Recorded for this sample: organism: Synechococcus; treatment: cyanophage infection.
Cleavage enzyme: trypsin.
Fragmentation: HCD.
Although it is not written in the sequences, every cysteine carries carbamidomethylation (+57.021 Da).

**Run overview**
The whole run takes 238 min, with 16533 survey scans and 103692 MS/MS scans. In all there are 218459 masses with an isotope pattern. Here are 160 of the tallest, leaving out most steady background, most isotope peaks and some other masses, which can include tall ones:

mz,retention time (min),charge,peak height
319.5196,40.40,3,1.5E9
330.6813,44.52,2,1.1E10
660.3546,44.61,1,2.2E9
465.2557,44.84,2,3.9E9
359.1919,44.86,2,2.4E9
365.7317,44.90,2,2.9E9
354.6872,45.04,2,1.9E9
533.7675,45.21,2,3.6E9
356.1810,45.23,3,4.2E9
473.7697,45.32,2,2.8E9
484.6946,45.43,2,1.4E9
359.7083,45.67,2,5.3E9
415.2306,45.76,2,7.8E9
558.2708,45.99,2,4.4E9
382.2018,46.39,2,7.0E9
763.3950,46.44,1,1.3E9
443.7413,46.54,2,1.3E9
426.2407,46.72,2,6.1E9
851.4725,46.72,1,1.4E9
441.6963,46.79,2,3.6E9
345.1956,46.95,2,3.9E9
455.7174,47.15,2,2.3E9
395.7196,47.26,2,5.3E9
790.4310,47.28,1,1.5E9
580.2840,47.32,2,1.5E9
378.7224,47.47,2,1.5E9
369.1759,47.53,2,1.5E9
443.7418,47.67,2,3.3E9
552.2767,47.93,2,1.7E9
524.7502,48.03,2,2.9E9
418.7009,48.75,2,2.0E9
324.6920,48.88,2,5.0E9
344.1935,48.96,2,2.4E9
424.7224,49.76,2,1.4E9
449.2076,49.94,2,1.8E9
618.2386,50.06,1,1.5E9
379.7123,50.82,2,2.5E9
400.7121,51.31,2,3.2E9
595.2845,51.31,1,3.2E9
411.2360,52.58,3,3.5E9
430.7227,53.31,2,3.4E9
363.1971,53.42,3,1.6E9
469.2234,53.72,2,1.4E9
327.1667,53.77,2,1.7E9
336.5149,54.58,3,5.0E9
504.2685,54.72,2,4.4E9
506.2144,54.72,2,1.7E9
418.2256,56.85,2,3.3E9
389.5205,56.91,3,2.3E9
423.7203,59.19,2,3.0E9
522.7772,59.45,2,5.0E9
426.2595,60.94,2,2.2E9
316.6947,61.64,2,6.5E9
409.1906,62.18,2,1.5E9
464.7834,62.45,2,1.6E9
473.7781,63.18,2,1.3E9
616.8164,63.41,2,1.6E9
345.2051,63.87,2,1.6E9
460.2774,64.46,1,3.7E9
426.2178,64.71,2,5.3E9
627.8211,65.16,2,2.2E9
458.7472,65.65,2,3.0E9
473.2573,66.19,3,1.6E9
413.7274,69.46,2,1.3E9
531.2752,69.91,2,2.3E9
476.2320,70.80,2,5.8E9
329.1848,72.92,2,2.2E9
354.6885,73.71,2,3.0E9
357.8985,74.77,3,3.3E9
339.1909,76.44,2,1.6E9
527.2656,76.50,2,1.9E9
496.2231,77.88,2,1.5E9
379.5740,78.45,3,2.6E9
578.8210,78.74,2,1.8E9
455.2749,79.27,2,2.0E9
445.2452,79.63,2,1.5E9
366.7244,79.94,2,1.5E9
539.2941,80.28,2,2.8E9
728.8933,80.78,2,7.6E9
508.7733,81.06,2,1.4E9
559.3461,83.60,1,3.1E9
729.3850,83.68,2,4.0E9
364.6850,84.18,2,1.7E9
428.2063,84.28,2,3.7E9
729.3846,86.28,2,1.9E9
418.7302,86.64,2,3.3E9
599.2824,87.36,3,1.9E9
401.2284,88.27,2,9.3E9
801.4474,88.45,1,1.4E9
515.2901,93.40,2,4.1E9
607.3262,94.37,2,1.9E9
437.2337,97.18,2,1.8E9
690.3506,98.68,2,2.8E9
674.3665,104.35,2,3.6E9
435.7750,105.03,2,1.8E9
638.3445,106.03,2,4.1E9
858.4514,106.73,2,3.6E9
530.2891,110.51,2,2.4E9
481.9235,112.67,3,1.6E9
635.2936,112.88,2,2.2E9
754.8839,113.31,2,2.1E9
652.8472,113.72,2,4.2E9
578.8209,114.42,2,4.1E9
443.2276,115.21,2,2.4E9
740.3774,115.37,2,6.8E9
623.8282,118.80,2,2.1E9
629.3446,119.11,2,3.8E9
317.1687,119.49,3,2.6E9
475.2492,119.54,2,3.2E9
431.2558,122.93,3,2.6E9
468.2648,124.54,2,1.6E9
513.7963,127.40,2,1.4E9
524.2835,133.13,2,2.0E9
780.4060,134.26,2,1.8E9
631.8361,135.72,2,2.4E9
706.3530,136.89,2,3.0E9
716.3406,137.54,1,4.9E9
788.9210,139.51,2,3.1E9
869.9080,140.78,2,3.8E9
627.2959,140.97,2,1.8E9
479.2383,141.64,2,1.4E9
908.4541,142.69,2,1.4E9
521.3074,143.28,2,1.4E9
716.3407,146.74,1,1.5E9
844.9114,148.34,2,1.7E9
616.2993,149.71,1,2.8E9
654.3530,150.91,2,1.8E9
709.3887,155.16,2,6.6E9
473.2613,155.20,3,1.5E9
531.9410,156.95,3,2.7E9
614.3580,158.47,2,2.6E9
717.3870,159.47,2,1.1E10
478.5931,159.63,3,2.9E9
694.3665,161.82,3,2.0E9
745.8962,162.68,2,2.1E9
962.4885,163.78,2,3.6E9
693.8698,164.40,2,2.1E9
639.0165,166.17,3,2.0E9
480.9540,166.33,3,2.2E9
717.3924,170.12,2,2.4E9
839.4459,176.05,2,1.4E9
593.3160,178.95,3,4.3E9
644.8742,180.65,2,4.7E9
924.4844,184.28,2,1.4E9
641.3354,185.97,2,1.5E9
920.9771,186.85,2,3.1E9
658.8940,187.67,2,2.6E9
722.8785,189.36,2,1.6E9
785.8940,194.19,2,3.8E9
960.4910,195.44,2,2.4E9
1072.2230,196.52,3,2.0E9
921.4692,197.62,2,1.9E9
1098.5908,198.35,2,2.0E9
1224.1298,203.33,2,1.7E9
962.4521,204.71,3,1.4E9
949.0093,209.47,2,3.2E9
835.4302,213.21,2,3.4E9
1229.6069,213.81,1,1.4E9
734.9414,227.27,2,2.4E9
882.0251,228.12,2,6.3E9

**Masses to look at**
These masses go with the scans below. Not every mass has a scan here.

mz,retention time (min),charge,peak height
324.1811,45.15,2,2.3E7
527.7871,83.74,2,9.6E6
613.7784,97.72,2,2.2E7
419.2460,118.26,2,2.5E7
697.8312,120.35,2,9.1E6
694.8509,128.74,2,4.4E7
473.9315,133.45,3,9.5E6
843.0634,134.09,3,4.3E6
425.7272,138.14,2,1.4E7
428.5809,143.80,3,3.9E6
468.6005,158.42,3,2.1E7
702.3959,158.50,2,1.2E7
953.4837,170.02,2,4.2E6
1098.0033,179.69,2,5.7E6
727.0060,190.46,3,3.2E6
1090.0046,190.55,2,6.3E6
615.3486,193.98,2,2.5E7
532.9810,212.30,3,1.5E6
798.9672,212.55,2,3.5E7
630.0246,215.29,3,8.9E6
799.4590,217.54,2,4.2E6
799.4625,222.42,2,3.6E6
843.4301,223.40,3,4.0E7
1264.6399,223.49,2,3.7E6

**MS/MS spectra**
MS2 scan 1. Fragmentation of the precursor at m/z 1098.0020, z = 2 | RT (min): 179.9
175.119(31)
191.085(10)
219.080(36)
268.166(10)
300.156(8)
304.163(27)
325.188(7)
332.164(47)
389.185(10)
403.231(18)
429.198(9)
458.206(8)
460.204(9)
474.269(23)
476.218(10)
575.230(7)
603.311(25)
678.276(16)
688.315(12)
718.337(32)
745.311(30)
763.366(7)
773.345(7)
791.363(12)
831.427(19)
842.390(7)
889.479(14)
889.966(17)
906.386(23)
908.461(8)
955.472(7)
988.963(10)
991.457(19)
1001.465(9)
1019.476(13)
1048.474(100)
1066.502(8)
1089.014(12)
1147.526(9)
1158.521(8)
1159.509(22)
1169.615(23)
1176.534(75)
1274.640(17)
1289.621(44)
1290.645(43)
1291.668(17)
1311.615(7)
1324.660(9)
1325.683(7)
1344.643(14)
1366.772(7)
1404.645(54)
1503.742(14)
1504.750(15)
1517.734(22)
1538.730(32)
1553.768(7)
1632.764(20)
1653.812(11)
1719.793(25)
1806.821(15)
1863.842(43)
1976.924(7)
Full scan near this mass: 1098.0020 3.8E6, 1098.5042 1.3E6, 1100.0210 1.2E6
Peptide: M[+15.9949]ALGSSDLDIQGCIDEAVER, 99%
Matched peaks:
1048.474 → y9
1176.534 → y10
1404.645 → y12
332.164 → b3
1289.621 → y11
1863.842 → y17
219.080 → b2
718.337 → y6
175.119 → y1
304.163 → y2
603.311 → y5
1719.793 → y15
474.269 → y4
906.386 → b9
1517.734 → y13
1159.509 → y10-NH3
1632.764 → y14
831.427 → y7
991.457 → y8
403.231 → y3
678.276 → b7
1806.821 → y16
1019.476 → b10
791.363 → b8
476.218 → b5
191.085 → a2
389.185 → b4
988.963 → y18++
268.166 → b3-CH4SO
1001.465 → b10-H2O
1147.526 → b11
429.198 → int IDEA
458.206 → b5-H2O
1158.521 → y10-H2O
300.156 → int EAV
773.345 → b8-H2O
325.188 → b4-CH4SO
955.472 → b10-CH4SO
842.390 → b9-CH4SO
1976.924 → y18
763.366 → a8

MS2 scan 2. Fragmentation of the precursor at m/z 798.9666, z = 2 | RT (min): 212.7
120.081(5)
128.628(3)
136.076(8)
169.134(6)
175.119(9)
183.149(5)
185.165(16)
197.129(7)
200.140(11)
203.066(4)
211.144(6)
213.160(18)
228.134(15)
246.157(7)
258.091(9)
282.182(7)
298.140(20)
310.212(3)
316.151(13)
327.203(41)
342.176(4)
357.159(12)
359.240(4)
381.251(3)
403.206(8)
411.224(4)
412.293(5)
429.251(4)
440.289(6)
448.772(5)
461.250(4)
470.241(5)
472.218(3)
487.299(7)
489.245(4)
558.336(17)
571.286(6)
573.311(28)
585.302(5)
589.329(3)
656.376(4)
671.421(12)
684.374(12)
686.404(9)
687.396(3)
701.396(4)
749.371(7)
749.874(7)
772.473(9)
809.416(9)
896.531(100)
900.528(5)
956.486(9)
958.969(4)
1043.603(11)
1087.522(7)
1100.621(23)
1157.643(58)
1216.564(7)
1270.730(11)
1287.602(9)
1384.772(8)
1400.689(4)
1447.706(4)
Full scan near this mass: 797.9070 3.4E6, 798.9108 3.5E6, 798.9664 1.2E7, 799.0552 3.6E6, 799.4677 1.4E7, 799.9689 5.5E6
Peptide: VLNLGGFPLIGINNR, 99%
Matched peaks:
896.531 → y8
1157.643 → y11
327.203 → b3
573.311 → y5
1100.621 → y10
213.160 → b2
185.165 → a2
228.134 → int LN
684.374 → b7-NH3
1270.730 → y12
1043.603 → y9
200.140 → int LN-CO
175.119 → y1
403.206 → y3
1384.772 → y13
211.144 → int PL
440.289 → b4
412.293 → a4
183.149 → int PL-CO
120.081 → immonium F
448.772 → y8++
701.396 → b7
342.176 → int INN
381.251 → int PLIG

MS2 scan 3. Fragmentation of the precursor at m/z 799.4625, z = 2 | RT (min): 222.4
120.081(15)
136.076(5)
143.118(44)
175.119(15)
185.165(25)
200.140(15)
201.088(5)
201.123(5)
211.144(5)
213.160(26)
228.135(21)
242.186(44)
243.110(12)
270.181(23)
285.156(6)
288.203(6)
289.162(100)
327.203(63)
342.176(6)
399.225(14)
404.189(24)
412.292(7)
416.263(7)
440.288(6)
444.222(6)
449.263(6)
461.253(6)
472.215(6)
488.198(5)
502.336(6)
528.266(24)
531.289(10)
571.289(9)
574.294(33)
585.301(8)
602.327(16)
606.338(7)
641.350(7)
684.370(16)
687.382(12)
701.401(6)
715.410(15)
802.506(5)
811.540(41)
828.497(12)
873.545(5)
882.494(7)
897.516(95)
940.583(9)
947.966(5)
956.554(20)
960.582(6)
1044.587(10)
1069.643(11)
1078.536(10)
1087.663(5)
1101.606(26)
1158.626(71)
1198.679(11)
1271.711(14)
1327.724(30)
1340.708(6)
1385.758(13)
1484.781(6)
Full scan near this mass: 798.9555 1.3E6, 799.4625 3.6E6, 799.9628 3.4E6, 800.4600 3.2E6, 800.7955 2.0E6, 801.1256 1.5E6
Relative to scan 2, this peptide measures about 0.99 Da heavier. The peaks in common include scan 2's b2, b3, b4, b7 and y1. Shifted by that mass, divided by the ion's charge: that scan's y3 to 404.189, y5 to 574.294, y8 to 897.516, y8++ to 449.263, y9 to 1044.587.
Peptide: VLNLGGFPLIGIN[+0.9840]NR, 95%
Matched peaks:
289.162 → y2
897.516 → y8
1158.626 → y11
327.203 → b3
574.294 → y5
213.160 → b2
1101.606 → y10
185.165 → a2
404.189 → y3
228.135 → int LN
684.370 → b7-NH3
200.140 → int LN-CO
175.119 → y1
120.081 → immonium F
399.225 → int IGIN[+0.9840]
1271.711 → y12
1385.758 → y13
687.382 → y6
1044.587 → y9
412.292 → a4
440.288 → b4
701.401 → b7
449.263 → y8++
285.156 → int NLG
342.176 → int NLGG
211.144 → int PL

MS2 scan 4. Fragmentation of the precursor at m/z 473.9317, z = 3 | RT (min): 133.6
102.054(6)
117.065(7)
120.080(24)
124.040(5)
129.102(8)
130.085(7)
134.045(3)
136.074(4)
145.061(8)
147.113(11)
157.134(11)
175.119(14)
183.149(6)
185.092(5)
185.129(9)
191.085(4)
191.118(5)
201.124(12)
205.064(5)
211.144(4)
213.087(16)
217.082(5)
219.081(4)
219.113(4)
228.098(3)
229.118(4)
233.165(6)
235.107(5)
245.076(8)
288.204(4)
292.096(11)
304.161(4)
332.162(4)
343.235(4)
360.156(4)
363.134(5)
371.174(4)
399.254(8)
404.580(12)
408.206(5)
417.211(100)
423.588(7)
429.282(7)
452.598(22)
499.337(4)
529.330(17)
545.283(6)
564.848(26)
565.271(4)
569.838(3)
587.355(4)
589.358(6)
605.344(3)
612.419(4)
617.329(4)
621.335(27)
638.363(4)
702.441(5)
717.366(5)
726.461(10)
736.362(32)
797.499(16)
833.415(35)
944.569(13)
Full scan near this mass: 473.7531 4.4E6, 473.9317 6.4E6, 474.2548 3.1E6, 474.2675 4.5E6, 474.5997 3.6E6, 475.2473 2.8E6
Peptide: SGM[+15.9949]ALFANLRPVK, 99%
Matched peaks:
564.848 → y10++
120.080 → immonium F
452.598 → p-CH4SO+++
529.330 → y9++
797.499 → y7
944.569 → y8
292.096 → b3
147.113 → y1
726.461 → y6
129.102 → y1-H2O
145.061 → b2
399.254 → y7++
130.085 → y1-NH3
117.065 → a2
363.134 → b4
343.235 → y3
332.162 → int M[+15.9949]AL
612.419 → y5
638.363 → y11++
499.337 → y4
228.098 → b3-CH4SO

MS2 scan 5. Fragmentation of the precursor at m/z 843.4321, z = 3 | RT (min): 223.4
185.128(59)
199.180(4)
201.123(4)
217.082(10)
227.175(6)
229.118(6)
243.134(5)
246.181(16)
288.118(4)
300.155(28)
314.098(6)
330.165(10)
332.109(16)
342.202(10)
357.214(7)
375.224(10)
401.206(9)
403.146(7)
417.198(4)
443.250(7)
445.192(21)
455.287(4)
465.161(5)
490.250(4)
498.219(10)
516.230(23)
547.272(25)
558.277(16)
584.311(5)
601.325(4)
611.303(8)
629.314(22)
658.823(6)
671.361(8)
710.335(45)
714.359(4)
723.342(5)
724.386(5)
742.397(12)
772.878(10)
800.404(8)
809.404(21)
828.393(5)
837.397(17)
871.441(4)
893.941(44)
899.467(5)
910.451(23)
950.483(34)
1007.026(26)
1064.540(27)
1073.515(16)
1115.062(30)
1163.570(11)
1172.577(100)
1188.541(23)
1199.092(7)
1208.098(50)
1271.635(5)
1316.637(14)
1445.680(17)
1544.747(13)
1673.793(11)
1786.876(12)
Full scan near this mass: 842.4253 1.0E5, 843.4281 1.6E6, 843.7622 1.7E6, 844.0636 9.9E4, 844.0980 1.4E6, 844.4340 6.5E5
Peptide: LADTDLILEVEKDYTVYGDEVK, 99%
Matched peaks:
1172.577 → y20++
185.128 → b2
1208.098 → y21++
710.335 → y6
893.941 → y15++
950.483 → y16++
1115.062 → y19++
300.155 → b3
1064.540 → y18++
1007.026 → y17++
547.272 → y5
1188.541 → y10
910.451 → y8
516.230 → b5
629.314 → b6
445.192 → int DTDL
809.404 → y7
1445.680 → y12
837.397 → y14++
1073.515 → y9
246.181 → y2
332.109 → int DTD
1316.637 → y11
1544.747 → y13
1786.876 → y15
742.397 → b7
1673.793 → y14
1163.570 → y20-H2O++
217.082 → int DT
498.219 → b5-H2O
330.165 → int TDL
772.878 → y13++
375.224 → y3
342.202 → int DLI
401.206 → b4
611.303 → b6-H2O
1199.092 → y21-H2O++
357.214 → y3-H2O
403.146 → int ADTD
443.250 → int TDLI
658.823 → y11++
314.098 → int DTD-H2O
229.118 → int DL
227.175 → int LI
243.134 → int LE
828.393 → y14-H2O++
724.386 → b7-H2O
465.161 → int YGDE
723.342 → y12++
490.250 → y4
201.123 → int TV
199.180 → int LI-CO
455.287 → int DLIL
288.118 → int ADT

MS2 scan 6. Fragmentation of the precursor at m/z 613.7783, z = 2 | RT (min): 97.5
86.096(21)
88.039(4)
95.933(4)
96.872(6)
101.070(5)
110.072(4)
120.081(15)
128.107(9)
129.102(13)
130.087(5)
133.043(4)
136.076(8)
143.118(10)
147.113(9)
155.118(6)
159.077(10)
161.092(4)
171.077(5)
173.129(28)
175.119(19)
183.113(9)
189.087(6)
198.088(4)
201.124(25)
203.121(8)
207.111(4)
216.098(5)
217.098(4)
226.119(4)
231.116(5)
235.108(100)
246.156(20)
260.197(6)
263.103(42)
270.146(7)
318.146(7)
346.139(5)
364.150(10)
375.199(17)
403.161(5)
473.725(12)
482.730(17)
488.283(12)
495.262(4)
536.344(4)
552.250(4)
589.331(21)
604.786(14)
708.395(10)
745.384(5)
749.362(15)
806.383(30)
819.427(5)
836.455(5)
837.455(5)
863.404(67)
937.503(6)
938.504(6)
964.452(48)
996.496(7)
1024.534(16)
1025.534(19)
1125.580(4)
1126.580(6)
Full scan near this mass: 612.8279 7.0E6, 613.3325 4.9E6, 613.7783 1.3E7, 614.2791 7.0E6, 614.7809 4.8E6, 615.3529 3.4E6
Peptide: DFTGGCTIEAR, 99%
Matched peaks:
235.108 → a2
863.404 → y8
964.452 → y9
263.103 → b2
806.383 → y7
589.331 → y5
86.096 → immonium L/I
246.156 → y2
175.119 → y1
482.730 → y9++
375.199 → y3
120.081 → immonium F
749.362 → y6
488.283 → y4
473.725 → y9-H2O++
364.150 → b3
159.077 → int TG
216.098 → int TGG
403.161 → b4-H2O
346.139 → b3-H2O
133.043 → immonium C(cam)
88.039 → a1
198.088 → int TGG-H2O
Apparently also in the isolation window: VTSTQGDLYLK/2 at m/z 612.83, with y1 147.113, b2 201.124, y2 260.197, y4 536.344, y6 708.395, y7 836.455, y8 937.503, y9 1024.534, y10 1125.580

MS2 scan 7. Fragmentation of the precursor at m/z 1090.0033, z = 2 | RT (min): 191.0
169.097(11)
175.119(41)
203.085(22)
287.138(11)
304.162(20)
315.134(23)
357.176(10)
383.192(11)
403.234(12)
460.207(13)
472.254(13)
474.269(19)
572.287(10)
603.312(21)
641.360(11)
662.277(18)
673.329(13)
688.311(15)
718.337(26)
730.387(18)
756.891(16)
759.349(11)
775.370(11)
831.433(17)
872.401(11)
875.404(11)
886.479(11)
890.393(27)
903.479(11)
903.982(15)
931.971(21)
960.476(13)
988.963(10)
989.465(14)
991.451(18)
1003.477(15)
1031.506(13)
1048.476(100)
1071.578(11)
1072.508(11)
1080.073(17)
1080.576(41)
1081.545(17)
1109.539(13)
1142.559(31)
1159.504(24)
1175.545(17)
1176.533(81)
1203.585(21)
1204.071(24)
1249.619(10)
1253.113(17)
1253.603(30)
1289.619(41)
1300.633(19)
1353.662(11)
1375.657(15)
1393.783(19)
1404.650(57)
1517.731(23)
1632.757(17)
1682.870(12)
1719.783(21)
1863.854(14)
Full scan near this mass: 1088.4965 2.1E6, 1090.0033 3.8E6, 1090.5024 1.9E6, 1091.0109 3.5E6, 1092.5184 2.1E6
Compared with scan 1, this peptide measures about 16.00 Da lighter. Shared peaks include that scan's y10, y11, y12, y13, y14, y15, y17 and y18++. Shifted by that mass: that scan's b2 to 203.085, b7 to 662.277, b8 to 775.370, b9 to 890.393, b10 to 1003.477.
Peptide: MALGSSDLDIQGCIDEAVER, 99%
Matched peaks:
1048.476 → y9
1176.533 → y10
1404.650 → y12
175.119 → y1
1289.619 → y11
890.393 → b9
718.337 → y6
1159.504 → y10-NH3
1517.731 → y13
203.085 → b2
1719.783 → y15
603.312 → y5
304.162 → y2
474.269 → y4
662.277 → b7
991.451 → y8
1632.757 → y14
1003.477 → b10
989.465 → y18++ M+1
1863.854 → y17
403.234 → y3
287.138 → y2-NH3
775.370 → b8
988.963 → y18++
357.176 → int DIQ

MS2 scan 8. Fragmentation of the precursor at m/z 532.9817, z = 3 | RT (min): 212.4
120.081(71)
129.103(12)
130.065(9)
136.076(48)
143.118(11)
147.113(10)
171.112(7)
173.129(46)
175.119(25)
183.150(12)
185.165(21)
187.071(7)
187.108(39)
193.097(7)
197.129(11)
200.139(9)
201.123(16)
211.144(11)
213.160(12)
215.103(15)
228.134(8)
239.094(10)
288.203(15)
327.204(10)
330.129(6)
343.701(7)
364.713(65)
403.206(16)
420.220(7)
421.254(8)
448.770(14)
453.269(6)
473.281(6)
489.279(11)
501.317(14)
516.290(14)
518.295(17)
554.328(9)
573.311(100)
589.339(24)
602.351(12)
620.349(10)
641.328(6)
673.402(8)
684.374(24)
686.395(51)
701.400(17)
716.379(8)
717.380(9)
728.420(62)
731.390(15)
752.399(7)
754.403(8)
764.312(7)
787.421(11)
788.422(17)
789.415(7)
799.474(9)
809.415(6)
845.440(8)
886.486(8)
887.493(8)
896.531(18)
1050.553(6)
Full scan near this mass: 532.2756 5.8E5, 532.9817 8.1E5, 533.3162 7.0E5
The same neutral mass as scan 2, in a different charge state and at about the same time. Recurring here: that scan's b2, b3, b7, y1, y3, y5, y8 and y8++.
Peptide: VLNLGGFPLIGINNR, 99%
Matched peaks:
573.311 → y5
120.081 → immonium F
686.395 → y6
175.119 → y1
684.374 → b7-NH3
185.165 → a2
896.531 → y8
701.400 → b7
403.206 → y3
448.770 → y8++
516.290 → y4
213.160 → b2
327.204 → b3
799.474 → y7
554.328 → b6
228.134 → int LGG
673.402 → a7
343.701 → y6++

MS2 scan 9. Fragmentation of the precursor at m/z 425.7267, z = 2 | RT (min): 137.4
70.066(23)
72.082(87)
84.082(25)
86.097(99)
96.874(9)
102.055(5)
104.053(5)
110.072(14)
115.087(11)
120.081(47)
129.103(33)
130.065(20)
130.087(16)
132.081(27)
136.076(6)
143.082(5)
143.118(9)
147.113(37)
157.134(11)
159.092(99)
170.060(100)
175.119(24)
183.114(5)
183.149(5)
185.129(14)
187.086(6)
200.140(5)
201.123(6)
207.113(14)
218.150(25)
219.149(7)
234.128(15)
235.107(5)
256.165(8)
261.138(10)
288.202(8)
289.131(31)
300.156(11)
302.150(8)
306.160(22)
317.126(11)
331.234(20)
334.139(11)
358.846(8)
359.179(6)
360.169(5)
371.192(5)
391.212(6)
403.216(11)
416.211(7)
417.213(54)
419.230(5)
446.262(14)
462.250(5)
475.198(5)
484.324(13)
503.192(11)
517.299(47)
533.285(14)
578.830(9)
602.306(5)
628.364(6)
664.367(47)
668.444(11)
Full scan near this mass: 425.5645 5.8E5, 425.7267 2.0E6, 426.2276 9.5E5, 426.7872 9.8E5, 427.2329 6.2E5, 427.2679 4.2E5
Peptide: WFADLAK, 99%
Matched peaks:
159.092 → immonium W
86.097 → immonium L/I
417.213 → p-NH3++
517.299 → y5
120.081 → immonium F
664.367 → y6
147.113 → y1
129.103 → y1-H2O
84.082 → immonium K-NH3
218.150 → y2
306.160 → a2
331.234 → y3
130.087 → y1-NH3
446.262 → y4
185.129 → int LA
157.134 → int LA-CO
300.156 → int ADL
334.139 → int FAD
201.123 → y2-NH3
200.140 → y2-H2O
371.192 → int ADLA

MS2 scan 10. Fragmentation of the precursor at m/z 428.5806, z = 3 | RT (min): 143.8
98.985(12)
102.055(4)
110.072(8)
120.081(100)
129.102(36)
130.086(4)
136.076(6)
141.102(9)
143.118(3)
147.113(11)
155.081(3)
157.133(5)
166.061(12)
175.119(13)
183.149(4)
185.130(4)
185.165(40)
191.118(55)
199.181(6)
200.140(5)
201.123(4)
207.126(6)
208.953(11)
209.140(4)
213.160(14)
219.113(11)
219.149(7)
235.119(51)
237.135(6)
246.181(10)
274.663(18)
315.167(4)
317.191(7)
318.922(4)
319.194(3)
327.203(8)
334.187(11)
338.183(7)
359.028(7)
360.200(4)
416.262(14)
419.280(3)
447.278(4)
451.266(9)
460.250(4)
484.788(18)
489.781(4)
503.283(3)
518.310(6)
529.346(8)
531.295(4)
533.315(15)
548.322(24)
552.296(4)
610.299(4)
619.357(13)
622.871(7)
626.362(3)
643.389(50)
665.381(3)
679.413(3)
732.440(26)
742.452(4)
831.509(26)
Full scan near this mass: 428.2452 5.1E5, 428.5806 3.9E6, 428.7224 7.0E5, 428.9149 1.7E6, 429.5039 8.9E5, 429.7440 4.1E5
Peptide: AFPHVIAPLYR, 99%
Matched peaks:
120.081 → immonium F
191.118 → a2
235.119 → int PH
185.165 → int VI-CO
732.440 → y6
831.509 → y7
548.322 → y4
484.788 → y8++
274.663 → y4++
533.315 → y9++
416.262 → y7++
213.160 → int VI
175.119 → y1
619.357 → y5
219.113 → b2
334.187 → int PHV
451.266 → y3
110.072 → immonium H
338.183 → y2
518.310 → int PHVIA
207.126 → int PH-CO
136.076 → immonium Y
237.135 → int HV
157.133 → int IA-CO
209.140 → int HV-CO
552.296 → b5
185.130 → int IA
531.295 → y4-NH3
665.381 → b6

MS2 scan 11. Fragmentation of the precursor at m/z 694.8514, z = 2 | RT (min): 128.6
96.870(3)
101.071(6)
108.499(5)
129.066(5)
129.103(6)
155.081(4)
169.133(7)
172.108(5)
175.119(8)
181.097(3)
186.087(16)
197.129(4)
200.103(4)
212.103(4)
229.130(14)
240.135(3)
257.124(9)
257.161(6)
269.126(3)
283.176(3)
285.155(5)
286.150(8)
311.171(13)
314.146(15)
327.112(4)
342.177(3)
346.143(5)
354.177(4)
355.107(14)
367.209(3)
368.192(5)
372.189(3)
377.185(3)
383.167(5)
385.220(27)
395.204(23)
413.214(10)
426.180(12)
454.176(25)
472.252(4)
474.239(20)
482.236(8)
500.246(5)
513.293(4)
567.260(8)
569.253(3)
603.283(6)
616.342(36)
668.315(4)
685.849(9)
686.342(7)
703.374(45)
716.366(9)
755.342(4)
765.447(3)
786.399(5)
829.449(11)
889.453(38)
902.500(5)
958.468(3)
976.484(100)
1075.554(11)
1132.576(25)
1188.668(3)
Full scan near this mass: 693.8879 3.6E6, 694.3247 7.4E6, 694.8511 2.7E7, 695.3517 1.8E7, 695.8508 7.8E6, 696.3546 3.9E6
Peptide: GAGAGVSWSPSSGLR, 99%
Matched peaks:
976.484 → y9
703.374 → y7
889.453 → y8
616.342 → y6
385.220 → a6
1132.576 → y11
395.204 → b6-H2O
186.087 → b3
314.146 → b5
229.130 → a4
1075.554 → y10
413.214 → b6
257.124 → b4
685.849 → p-H2O++
482.236 → b7-H2O
286.150 → a5
175.119 → y1
686.342 → p-NH3++
101.071 → a2
500.246 → b7
129.066 → b2
285.155 → int GAGV
668.315 → b8-H2O
200.103 → int AGA
472.252 → a7
755.342 → b9-H2O
958.468 → y9-H2O

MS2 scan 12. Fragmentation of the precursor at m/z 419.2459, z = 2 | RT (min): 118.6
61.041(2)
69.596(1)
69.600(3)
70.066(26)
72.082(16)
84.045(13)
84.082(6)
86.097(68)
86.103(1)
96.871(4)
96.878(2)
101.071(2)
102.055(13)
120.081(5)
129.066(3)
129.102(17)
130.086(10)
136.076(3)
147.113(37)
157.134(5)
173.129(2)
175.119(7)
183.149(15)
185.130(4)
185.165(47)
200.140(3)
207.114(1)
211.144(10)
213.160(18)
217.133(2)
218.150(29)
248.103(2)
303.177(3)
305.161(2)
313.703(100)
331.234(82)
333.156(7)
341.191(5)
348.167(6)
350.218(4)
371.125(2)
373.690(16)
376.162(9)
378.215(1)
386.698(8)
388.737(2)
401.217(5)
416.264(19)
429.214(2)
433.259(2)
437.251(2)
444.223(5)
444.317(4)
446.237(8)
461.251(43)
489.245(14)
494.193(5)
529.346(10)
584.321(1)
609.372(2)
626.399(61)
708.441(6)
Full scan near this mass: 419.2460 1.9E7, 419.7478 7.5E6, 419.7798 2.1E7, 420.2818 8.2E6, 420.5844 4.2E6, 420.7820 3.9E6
Peptide: no reliable match

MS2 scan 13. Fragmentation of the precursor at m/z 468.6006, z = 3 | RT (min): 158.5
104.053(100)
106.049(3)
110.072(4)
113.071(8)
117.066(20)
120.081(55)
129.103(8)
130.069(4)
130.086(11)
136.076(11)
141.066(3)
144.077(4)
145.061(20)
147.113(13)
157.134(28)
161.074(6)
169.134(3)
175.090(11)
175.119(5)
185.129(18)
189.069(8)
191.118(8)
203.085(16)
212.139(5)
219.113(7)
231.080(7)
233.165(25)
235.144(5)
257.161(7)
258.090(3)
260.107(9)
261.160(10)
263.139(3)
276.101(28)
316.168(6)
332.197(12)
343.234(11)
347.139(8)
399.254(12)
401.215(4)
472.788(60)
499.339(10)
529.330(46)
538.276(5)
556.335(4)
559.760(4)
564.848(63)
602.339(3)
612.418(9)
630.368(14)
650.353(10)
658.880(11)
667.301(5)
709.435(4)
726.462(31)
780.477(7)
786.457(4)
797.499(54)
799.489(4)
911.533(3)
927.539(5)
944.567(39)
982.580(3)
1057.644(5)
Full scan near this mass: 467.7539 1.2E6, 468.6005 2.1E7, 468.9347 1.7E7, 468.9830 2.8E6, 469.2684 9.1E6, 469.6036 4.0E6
Relative to scan 4, this peptide measures about 15.99 Da lighter. Shared peaks include that scan's y4, y5, y6, y7, y7++, y8, y9++ and y10++. Shifted by that mass, divided by the ion's charge: that scan's b3 to 276.101, b4 to 347.139, y11++ to 630.368.
Peptide: SGMALFANLRPVK, 99%
Matched peaks:
104.053 → immonium M
564.848 → y10++
472.788 → y8++
120.081 → immonium F
797.499 → y7
529.330 → y9++
944.567 → y8
726.462 → y6
157.134 → int AL-CO
276.101 → b3
233.165 → int LF-CO
117.066 → a2
145.061 → b2
185.129 → int AL
203.085 → int MA
630.368 → y11++
147.113 → y1
399.254 → y7++
332.197 → int ALF
658.880 → y12++
343.234 → y3
175.090 → int MA-CO
130.086 → y1-NH3
499.339 → y4
261.160 → int LF
612.418 → y5
260.107 → int GMA
347.139 → b4
191.118 → int FA-CO
189.069 → int GM
129.103 → y1-H2O
780.477 → y7-NH3
219.113 → int FA
316.168 → int MAL
161.074 → int GM-CO
1057.644 → y9
927.539 → y8-NH3
709.435 → y6-NH3
556.335 → y10-NH3++
258.090 → b3-H2O

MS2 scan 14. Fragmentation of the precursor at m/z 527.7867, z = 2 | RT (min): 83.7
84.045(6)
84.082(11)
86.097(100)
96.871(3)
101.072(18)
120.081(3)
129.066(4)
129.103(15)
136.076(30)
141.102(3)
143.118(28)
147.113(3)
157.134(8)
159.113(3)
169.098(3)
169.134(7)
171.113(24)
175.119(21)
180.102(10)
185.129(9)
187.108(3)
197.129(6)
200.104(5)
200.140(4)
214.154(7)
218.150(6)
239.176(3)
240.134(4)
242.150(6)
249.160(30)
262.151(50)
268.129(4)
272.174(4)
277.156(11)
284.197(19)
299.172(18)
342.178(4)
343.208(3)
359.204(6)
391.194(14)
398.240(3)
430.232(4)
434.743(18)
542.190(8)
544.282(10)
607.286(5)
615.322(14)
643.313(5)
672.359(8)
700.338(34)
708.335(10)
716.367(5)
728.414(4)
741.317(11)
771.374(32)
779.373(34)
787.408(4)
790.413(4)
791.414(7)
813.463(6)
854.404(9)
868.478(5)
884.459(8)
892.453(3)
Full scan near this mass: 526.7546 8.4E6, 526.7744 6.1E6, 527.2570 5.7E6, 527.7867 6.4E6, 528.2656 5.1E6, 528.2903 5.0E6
Peptide: GLLAGDGQAPR, 99%
Matched peaks:
86.097 → immonium L/I
700.338 → y7
771.374 → y8
143.118 → a2
171.113 → b2
175.119 → y1
284.197 → b3
101.072 → immonium Q
884.459 → y9
84.045 → immonium Q-NH3
242.150 → int LAG
643.313 → y6
272.174 → y2
343.208 → y3
Apparently also in the isolation window: YLATTEAMR/2 at m/z 528.26, with b2 277.156, y5 607.286, y6 708.335, y7 779.373, y8 892.453

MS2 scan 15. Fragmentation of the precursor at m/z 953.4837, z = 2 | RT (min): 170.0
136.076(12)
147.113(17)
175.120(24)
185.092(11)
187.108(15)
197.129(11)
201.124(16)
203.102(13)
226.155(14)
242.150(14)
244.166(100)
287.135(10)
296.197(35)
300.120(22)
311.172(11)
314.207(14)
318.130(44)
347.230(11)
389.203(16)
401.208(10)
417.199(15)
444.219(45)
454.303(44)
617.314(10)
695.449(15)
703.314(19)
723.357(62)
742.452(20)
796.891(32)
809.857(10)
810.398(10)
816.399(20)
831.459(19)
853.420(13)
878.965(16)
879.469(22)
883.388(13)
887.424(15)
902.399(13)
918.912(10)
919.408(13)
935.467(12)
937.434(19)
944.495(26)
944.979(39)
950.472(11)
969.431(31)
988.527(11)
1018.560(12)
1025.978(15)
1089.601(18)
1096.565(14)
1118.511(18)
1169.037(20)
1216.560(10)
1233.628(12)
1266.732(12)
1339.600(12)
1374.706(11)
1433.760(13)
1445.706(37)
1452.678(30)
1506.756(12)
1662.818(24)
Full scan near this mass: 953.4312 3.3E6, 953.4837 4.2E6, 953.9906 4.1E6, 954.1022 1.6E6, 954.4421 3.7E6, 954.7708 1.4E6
Peptide: LSIFPDHGDGGDGALPLPK, 90%
Matched peaks:
244.166 → y2
723.357 → y15++
454.303 → y4
944.979 → p-NH3++
1445.706 → y15
296.197 → b3-H2O
796.891 → y16++
1452.678 → b15
1662.818 → b17
147.113 → y1
201.124 → b2
695.449 → y7
1096.565 → y12
242.150 → int GAL
314.207 → b3
226.155 → y2-H2O
1233.628 → y13
1339.600 → b14
617.314 → y13++

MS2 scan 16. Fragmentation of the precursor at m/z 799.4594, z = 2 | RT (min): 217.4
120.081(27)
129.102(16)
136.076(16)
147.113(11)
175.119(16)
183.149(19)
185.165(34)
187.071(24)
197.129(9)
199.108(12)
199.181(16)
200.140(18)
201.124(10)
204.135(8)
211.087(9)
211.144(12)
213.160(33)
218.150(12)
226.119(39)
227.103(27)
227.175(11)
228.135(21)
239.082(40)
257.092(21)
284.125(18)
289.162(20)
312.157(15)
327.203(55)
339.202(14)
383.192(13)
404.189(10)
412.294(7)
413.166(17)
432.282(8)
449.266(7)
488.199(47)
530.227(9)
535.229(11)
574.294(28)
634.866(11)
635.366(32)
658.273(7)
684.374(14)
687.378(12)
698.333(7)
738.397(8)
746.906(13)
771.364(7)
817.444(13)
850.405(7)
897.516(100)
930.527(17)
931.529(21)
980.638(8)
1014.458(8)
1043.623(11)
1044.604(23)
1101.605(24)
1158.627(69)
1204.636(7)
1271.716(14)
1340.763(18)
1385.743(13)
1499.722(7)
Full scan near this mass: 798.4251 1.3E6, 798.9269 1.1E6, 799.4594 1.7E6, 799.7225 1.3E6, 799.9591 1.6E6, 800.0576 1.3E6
Same precursor as scan 3, but 5 min earlier. Shared peaks include that scan's y5, y6, y8, y8++, y10, y11, y12 and y13.
Peptide: VLNLGGFPLIGIN[+0.9840]NR, 85%; VLNLGGFPLIGINN[+0.9840]R, 10%
The doubt is over which residue is modified.
Matched peaks under the best match:
897.516 → y8
1158.627 → y11
327.203 → b3
185.165 → a2
213.160 → b2
574.294 → y5
120.081 → immonium F
1101.605 → y10
228.135 → int LN
289.162 → y2
183.149 → int PL-CO
200.140 → int LN-CO
199.181 → int LI-CO
175.119 → y1
1271.716 → y12
684.374 → b7-NH3
1385.743 → y13
687.378 → y6
211.144 → int PL
227.175 → int LI
404.189 → y3
449.266 → y8++

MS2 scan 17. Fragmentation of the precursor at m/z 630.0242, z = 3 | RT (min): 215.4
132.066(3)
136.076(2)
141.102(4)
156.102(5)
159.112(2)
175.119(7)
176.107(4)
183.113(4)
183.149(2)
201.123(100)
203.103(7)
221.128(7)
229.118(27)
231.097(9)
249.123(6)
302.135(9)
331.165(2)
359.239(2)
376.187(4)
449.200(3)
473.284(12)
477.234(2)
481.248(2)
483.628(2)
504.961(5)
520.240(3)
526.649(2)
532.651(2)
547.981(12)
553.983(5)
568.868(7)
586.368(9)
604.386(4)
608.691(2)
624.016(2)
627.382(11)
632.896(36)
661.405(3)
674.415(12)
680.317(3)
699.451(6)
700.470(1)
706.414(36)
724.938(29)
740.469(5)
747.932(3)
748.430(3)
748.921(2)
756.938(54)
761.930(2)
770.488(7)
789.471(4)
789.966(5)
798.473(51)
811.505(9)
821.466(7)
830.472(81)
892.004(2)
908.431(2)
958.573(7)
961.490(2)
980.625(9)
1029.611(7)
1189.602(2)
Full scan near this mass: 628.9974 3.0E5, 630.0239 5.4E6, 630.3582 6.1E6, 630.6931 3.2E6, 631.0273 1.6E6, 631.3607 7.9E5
Peptide: DIFTM[+15.9949]GARPIALLNALR, 99%
Matched peaks:
201.123 → a2
830.472 → y15++
756.938 → y14++
798.473 → y15-CH4SO++
632.896 → y12++
706.414 → y13++
724.938 → y14-CH4SO++
229.118 → b2
674.415 → y13-CH4SO++
473.284 → y4
980.625 → y9
586.368 → y5
770.488 → y7
821.466 → y15-H2O++
568.868 → y10++
221.128 → int FT-CO
175.119 → y1
699.451 → y6
249.123 → int FT
553.983 → y15+++
504.961 → y14+++
376.187 → b3
604.386 → y11++
748.430 → y14-NH3++
747.932 → y14-H2O++
908.431 → b8
359.239 → y3
477.234 → b4
624.016 → p-H2O+++
608.691 → p-CH4SO+++
1189.602 → b11

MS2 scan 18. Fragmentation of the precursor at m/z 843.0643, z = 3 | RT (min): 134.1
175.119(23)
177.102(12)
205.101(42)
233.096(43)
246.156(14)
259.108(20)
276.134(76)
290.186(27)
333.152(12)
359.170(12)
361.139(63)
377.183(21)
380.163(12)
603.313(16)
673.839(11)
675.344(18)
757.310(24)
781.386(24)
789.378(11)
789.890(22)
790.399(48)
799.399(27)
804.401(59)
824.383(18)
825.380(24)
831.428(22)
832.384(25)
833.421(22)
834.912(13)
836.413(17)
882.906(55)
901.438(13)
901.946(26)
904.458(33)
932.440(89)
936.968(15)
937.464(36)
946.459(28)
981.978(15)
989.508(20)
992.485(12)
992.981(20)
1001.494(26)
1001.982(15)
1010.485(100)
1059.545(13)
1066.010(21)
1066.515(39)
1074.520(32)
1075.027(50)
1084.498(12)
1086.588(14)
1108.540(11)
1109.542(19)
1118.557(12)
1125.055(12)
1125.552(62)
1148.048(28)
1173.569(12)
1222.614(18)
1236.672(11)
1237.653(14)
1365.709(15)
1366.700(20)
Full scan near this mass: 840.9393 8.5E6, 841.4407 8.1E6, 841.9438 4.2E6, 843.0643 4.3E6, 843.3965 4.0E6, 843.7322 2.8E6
Peptide: TMFQGVVTSDDVEEGKPSPQGYR, 99%
Matched peaks:
1010.485 → y19++
932.440 → y17++
804.401 → y7
882.906 → y16++
1075.027 → y20++ M+1
233.096 → b2
205.101 → a2
1066.515 → y20-NH3++ M+1
1074.520 → y20++
1148.048 → y21++
832.384 → y15++
175.119 → y1
1066.010 → y20-NH3++
981.978 → y18++
1001.982 → y19-NH3++
380.163 → b3
1118.557 → y10
673.839 → y12++

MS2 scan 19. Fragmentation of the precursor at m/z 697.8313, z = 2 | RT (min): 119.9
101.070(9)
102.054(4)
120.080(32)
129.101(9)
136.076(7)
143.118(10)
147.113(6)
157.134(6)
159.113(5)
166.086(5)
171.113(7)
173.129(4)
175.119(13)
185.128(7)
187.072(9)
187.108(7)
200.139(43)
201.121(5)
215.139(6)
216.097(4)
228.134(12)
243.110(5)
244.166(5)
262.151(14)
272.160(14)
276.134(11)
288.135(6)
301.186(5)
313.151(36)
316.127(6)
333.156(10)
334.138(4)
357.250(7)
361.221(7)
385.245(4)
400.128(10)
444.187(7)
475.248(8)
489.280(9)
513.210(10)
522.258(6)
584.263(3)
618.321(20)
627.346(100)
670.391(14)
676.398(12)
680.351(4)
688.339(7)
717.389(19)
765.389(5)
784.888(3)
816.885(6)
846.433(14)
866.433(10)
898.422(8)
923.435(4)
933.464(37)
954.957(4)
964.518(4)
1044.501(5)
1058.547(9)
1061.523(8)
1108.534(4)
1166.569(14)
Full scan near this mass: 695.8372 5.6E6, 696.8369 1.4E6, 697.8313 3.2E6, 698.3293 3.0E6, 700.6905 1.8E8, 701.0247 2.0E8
Peptide: EGFQSEVEQVSR, 99%
Matched peaks:
933.464 → y8
120.080 → immonium F
618.321 → y5
717.389 → y6
846.433 → y7
262.151 → y2
175.119 → y1
333.156 → int GFQ
101.070 → immonium Q
187.072 → b2
489.280 → y4
1061.523 → y9
444.187 → b4-H2O
361.221 → y3
316.127 → b3-H2O
522.258 → y9-H2O++
1044.501 → y9-NH3
102.054 → a1
334.138 → b3

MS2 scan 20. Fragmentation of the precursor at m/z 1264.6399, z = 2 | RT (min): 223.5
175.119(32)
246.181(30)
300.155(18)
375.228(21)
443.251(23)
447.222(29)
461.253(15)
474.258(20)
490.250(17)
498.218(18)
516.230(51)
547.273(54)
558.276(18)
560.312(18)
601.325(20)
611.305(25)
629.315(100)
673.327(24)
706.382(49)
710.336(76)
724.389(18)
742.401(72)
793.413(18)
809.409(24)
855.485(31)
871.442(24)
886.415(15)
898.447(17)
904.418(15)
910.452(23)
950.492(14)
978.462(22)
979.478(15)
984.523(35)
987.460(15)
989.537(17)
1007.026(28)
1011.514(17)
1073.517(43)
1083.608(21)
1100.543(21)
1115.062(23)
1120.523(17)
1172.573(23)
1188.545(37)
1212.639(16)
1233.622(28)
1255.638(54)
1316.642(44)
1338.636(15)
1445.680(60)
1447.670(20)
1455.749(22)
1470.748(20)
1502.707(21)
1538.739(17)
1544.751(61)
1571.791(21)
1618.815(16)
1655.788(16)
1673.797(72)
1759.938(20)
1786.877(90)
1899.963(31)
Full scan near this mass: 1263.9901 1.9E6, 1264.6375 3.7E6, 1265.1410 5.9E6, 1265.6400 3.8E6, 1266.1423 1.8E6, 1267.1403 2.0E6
Same neutral mass as scan 5, in a different charge state and at about the same time. Shared peaks include scan 5's y12, y13, y14, y15, y16++, y17++, y19++ and y20++.
Peptide: LADTDLILEVEKDYTVYGDEVK, 99%
Matched peaks:
629.315 → b6
1786.877 → y15
710.336 → y6
742.401 → b7
1673.797 → y14
1544.751 → y13
1445.680 → y12
1255.638 → p-H2O++
547.273 → y5
516.230 → b5
1316.642 → y11
1073.517 → y9
1188.545 → y10
984.523 → b9
1899.963 → y16
855.485 → b8
246.181 → y2
1007.026 → y17++
611.305 → b6-H2O
809.409 → y7
910.452 → y8
1172.573 → y20++
443.251 → int TDLI
1115.062 → y19++
1455.749 → b13
1083.608 → b10
375.228 → y3
724.389 → b7-H2O
300.155 → b3
498.218 → b5-H2O
490.250 → y4
1011.514 → b18-NH3++
1212.639 → b11
1655.788 → y14-H2O
1618.815 → b14
950.492 → y16++

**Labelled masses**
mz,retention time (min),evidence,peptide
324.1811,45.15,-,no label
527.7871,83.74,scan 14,GLLAGDGQAPR
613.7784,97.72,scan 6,DFTGGCTIEAR
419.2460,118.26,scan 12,no label
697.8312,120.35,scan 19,EGFQSEVEQVSR
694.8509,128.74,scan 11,GAGAGVSWSPSSGLR
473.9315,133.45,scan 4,SGM[+15.9949]ALFANLRPVK
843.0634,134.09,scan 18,TMFQGVVTSDDVEEGKPSPQGYR
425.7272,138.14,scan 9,WFADLAK
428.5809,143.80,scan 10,AFPHVIAPLYR
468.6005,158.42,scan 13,SGMALFANLRPVK
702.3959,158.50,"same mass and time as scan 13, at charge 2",SGMALFANLRPVK
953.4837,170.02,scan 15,LSIFPDHGDGGDGALPLPK
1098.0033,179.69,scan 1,M[+15.9949]ALGSSDLDIQGCIDEAVER
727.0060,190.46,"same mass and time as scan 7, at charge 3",MALGSSDLDIQGCIDEAVER
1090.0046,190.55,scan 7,MALGSSDLDIQGCIDEAVER
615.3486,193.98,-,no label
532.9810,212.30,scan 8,VLNLGGFPLIGINNR
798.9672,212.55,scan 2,VLNLGGFPLIGINNR
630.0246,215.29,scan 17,DIFTM[+15.9949]GARPIALLNALR
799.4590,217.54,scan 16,VLNLGGFPLIGIN[+0.9840]NR (site uncertain)
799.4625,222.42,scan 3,VLNLGGFPLIGIN[+0.9840]NR
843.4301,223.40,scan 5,LADTDLILEVEKDYTVYGDEVK
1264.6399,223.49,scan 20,LADTDLILEVEKDYTVYGDEVK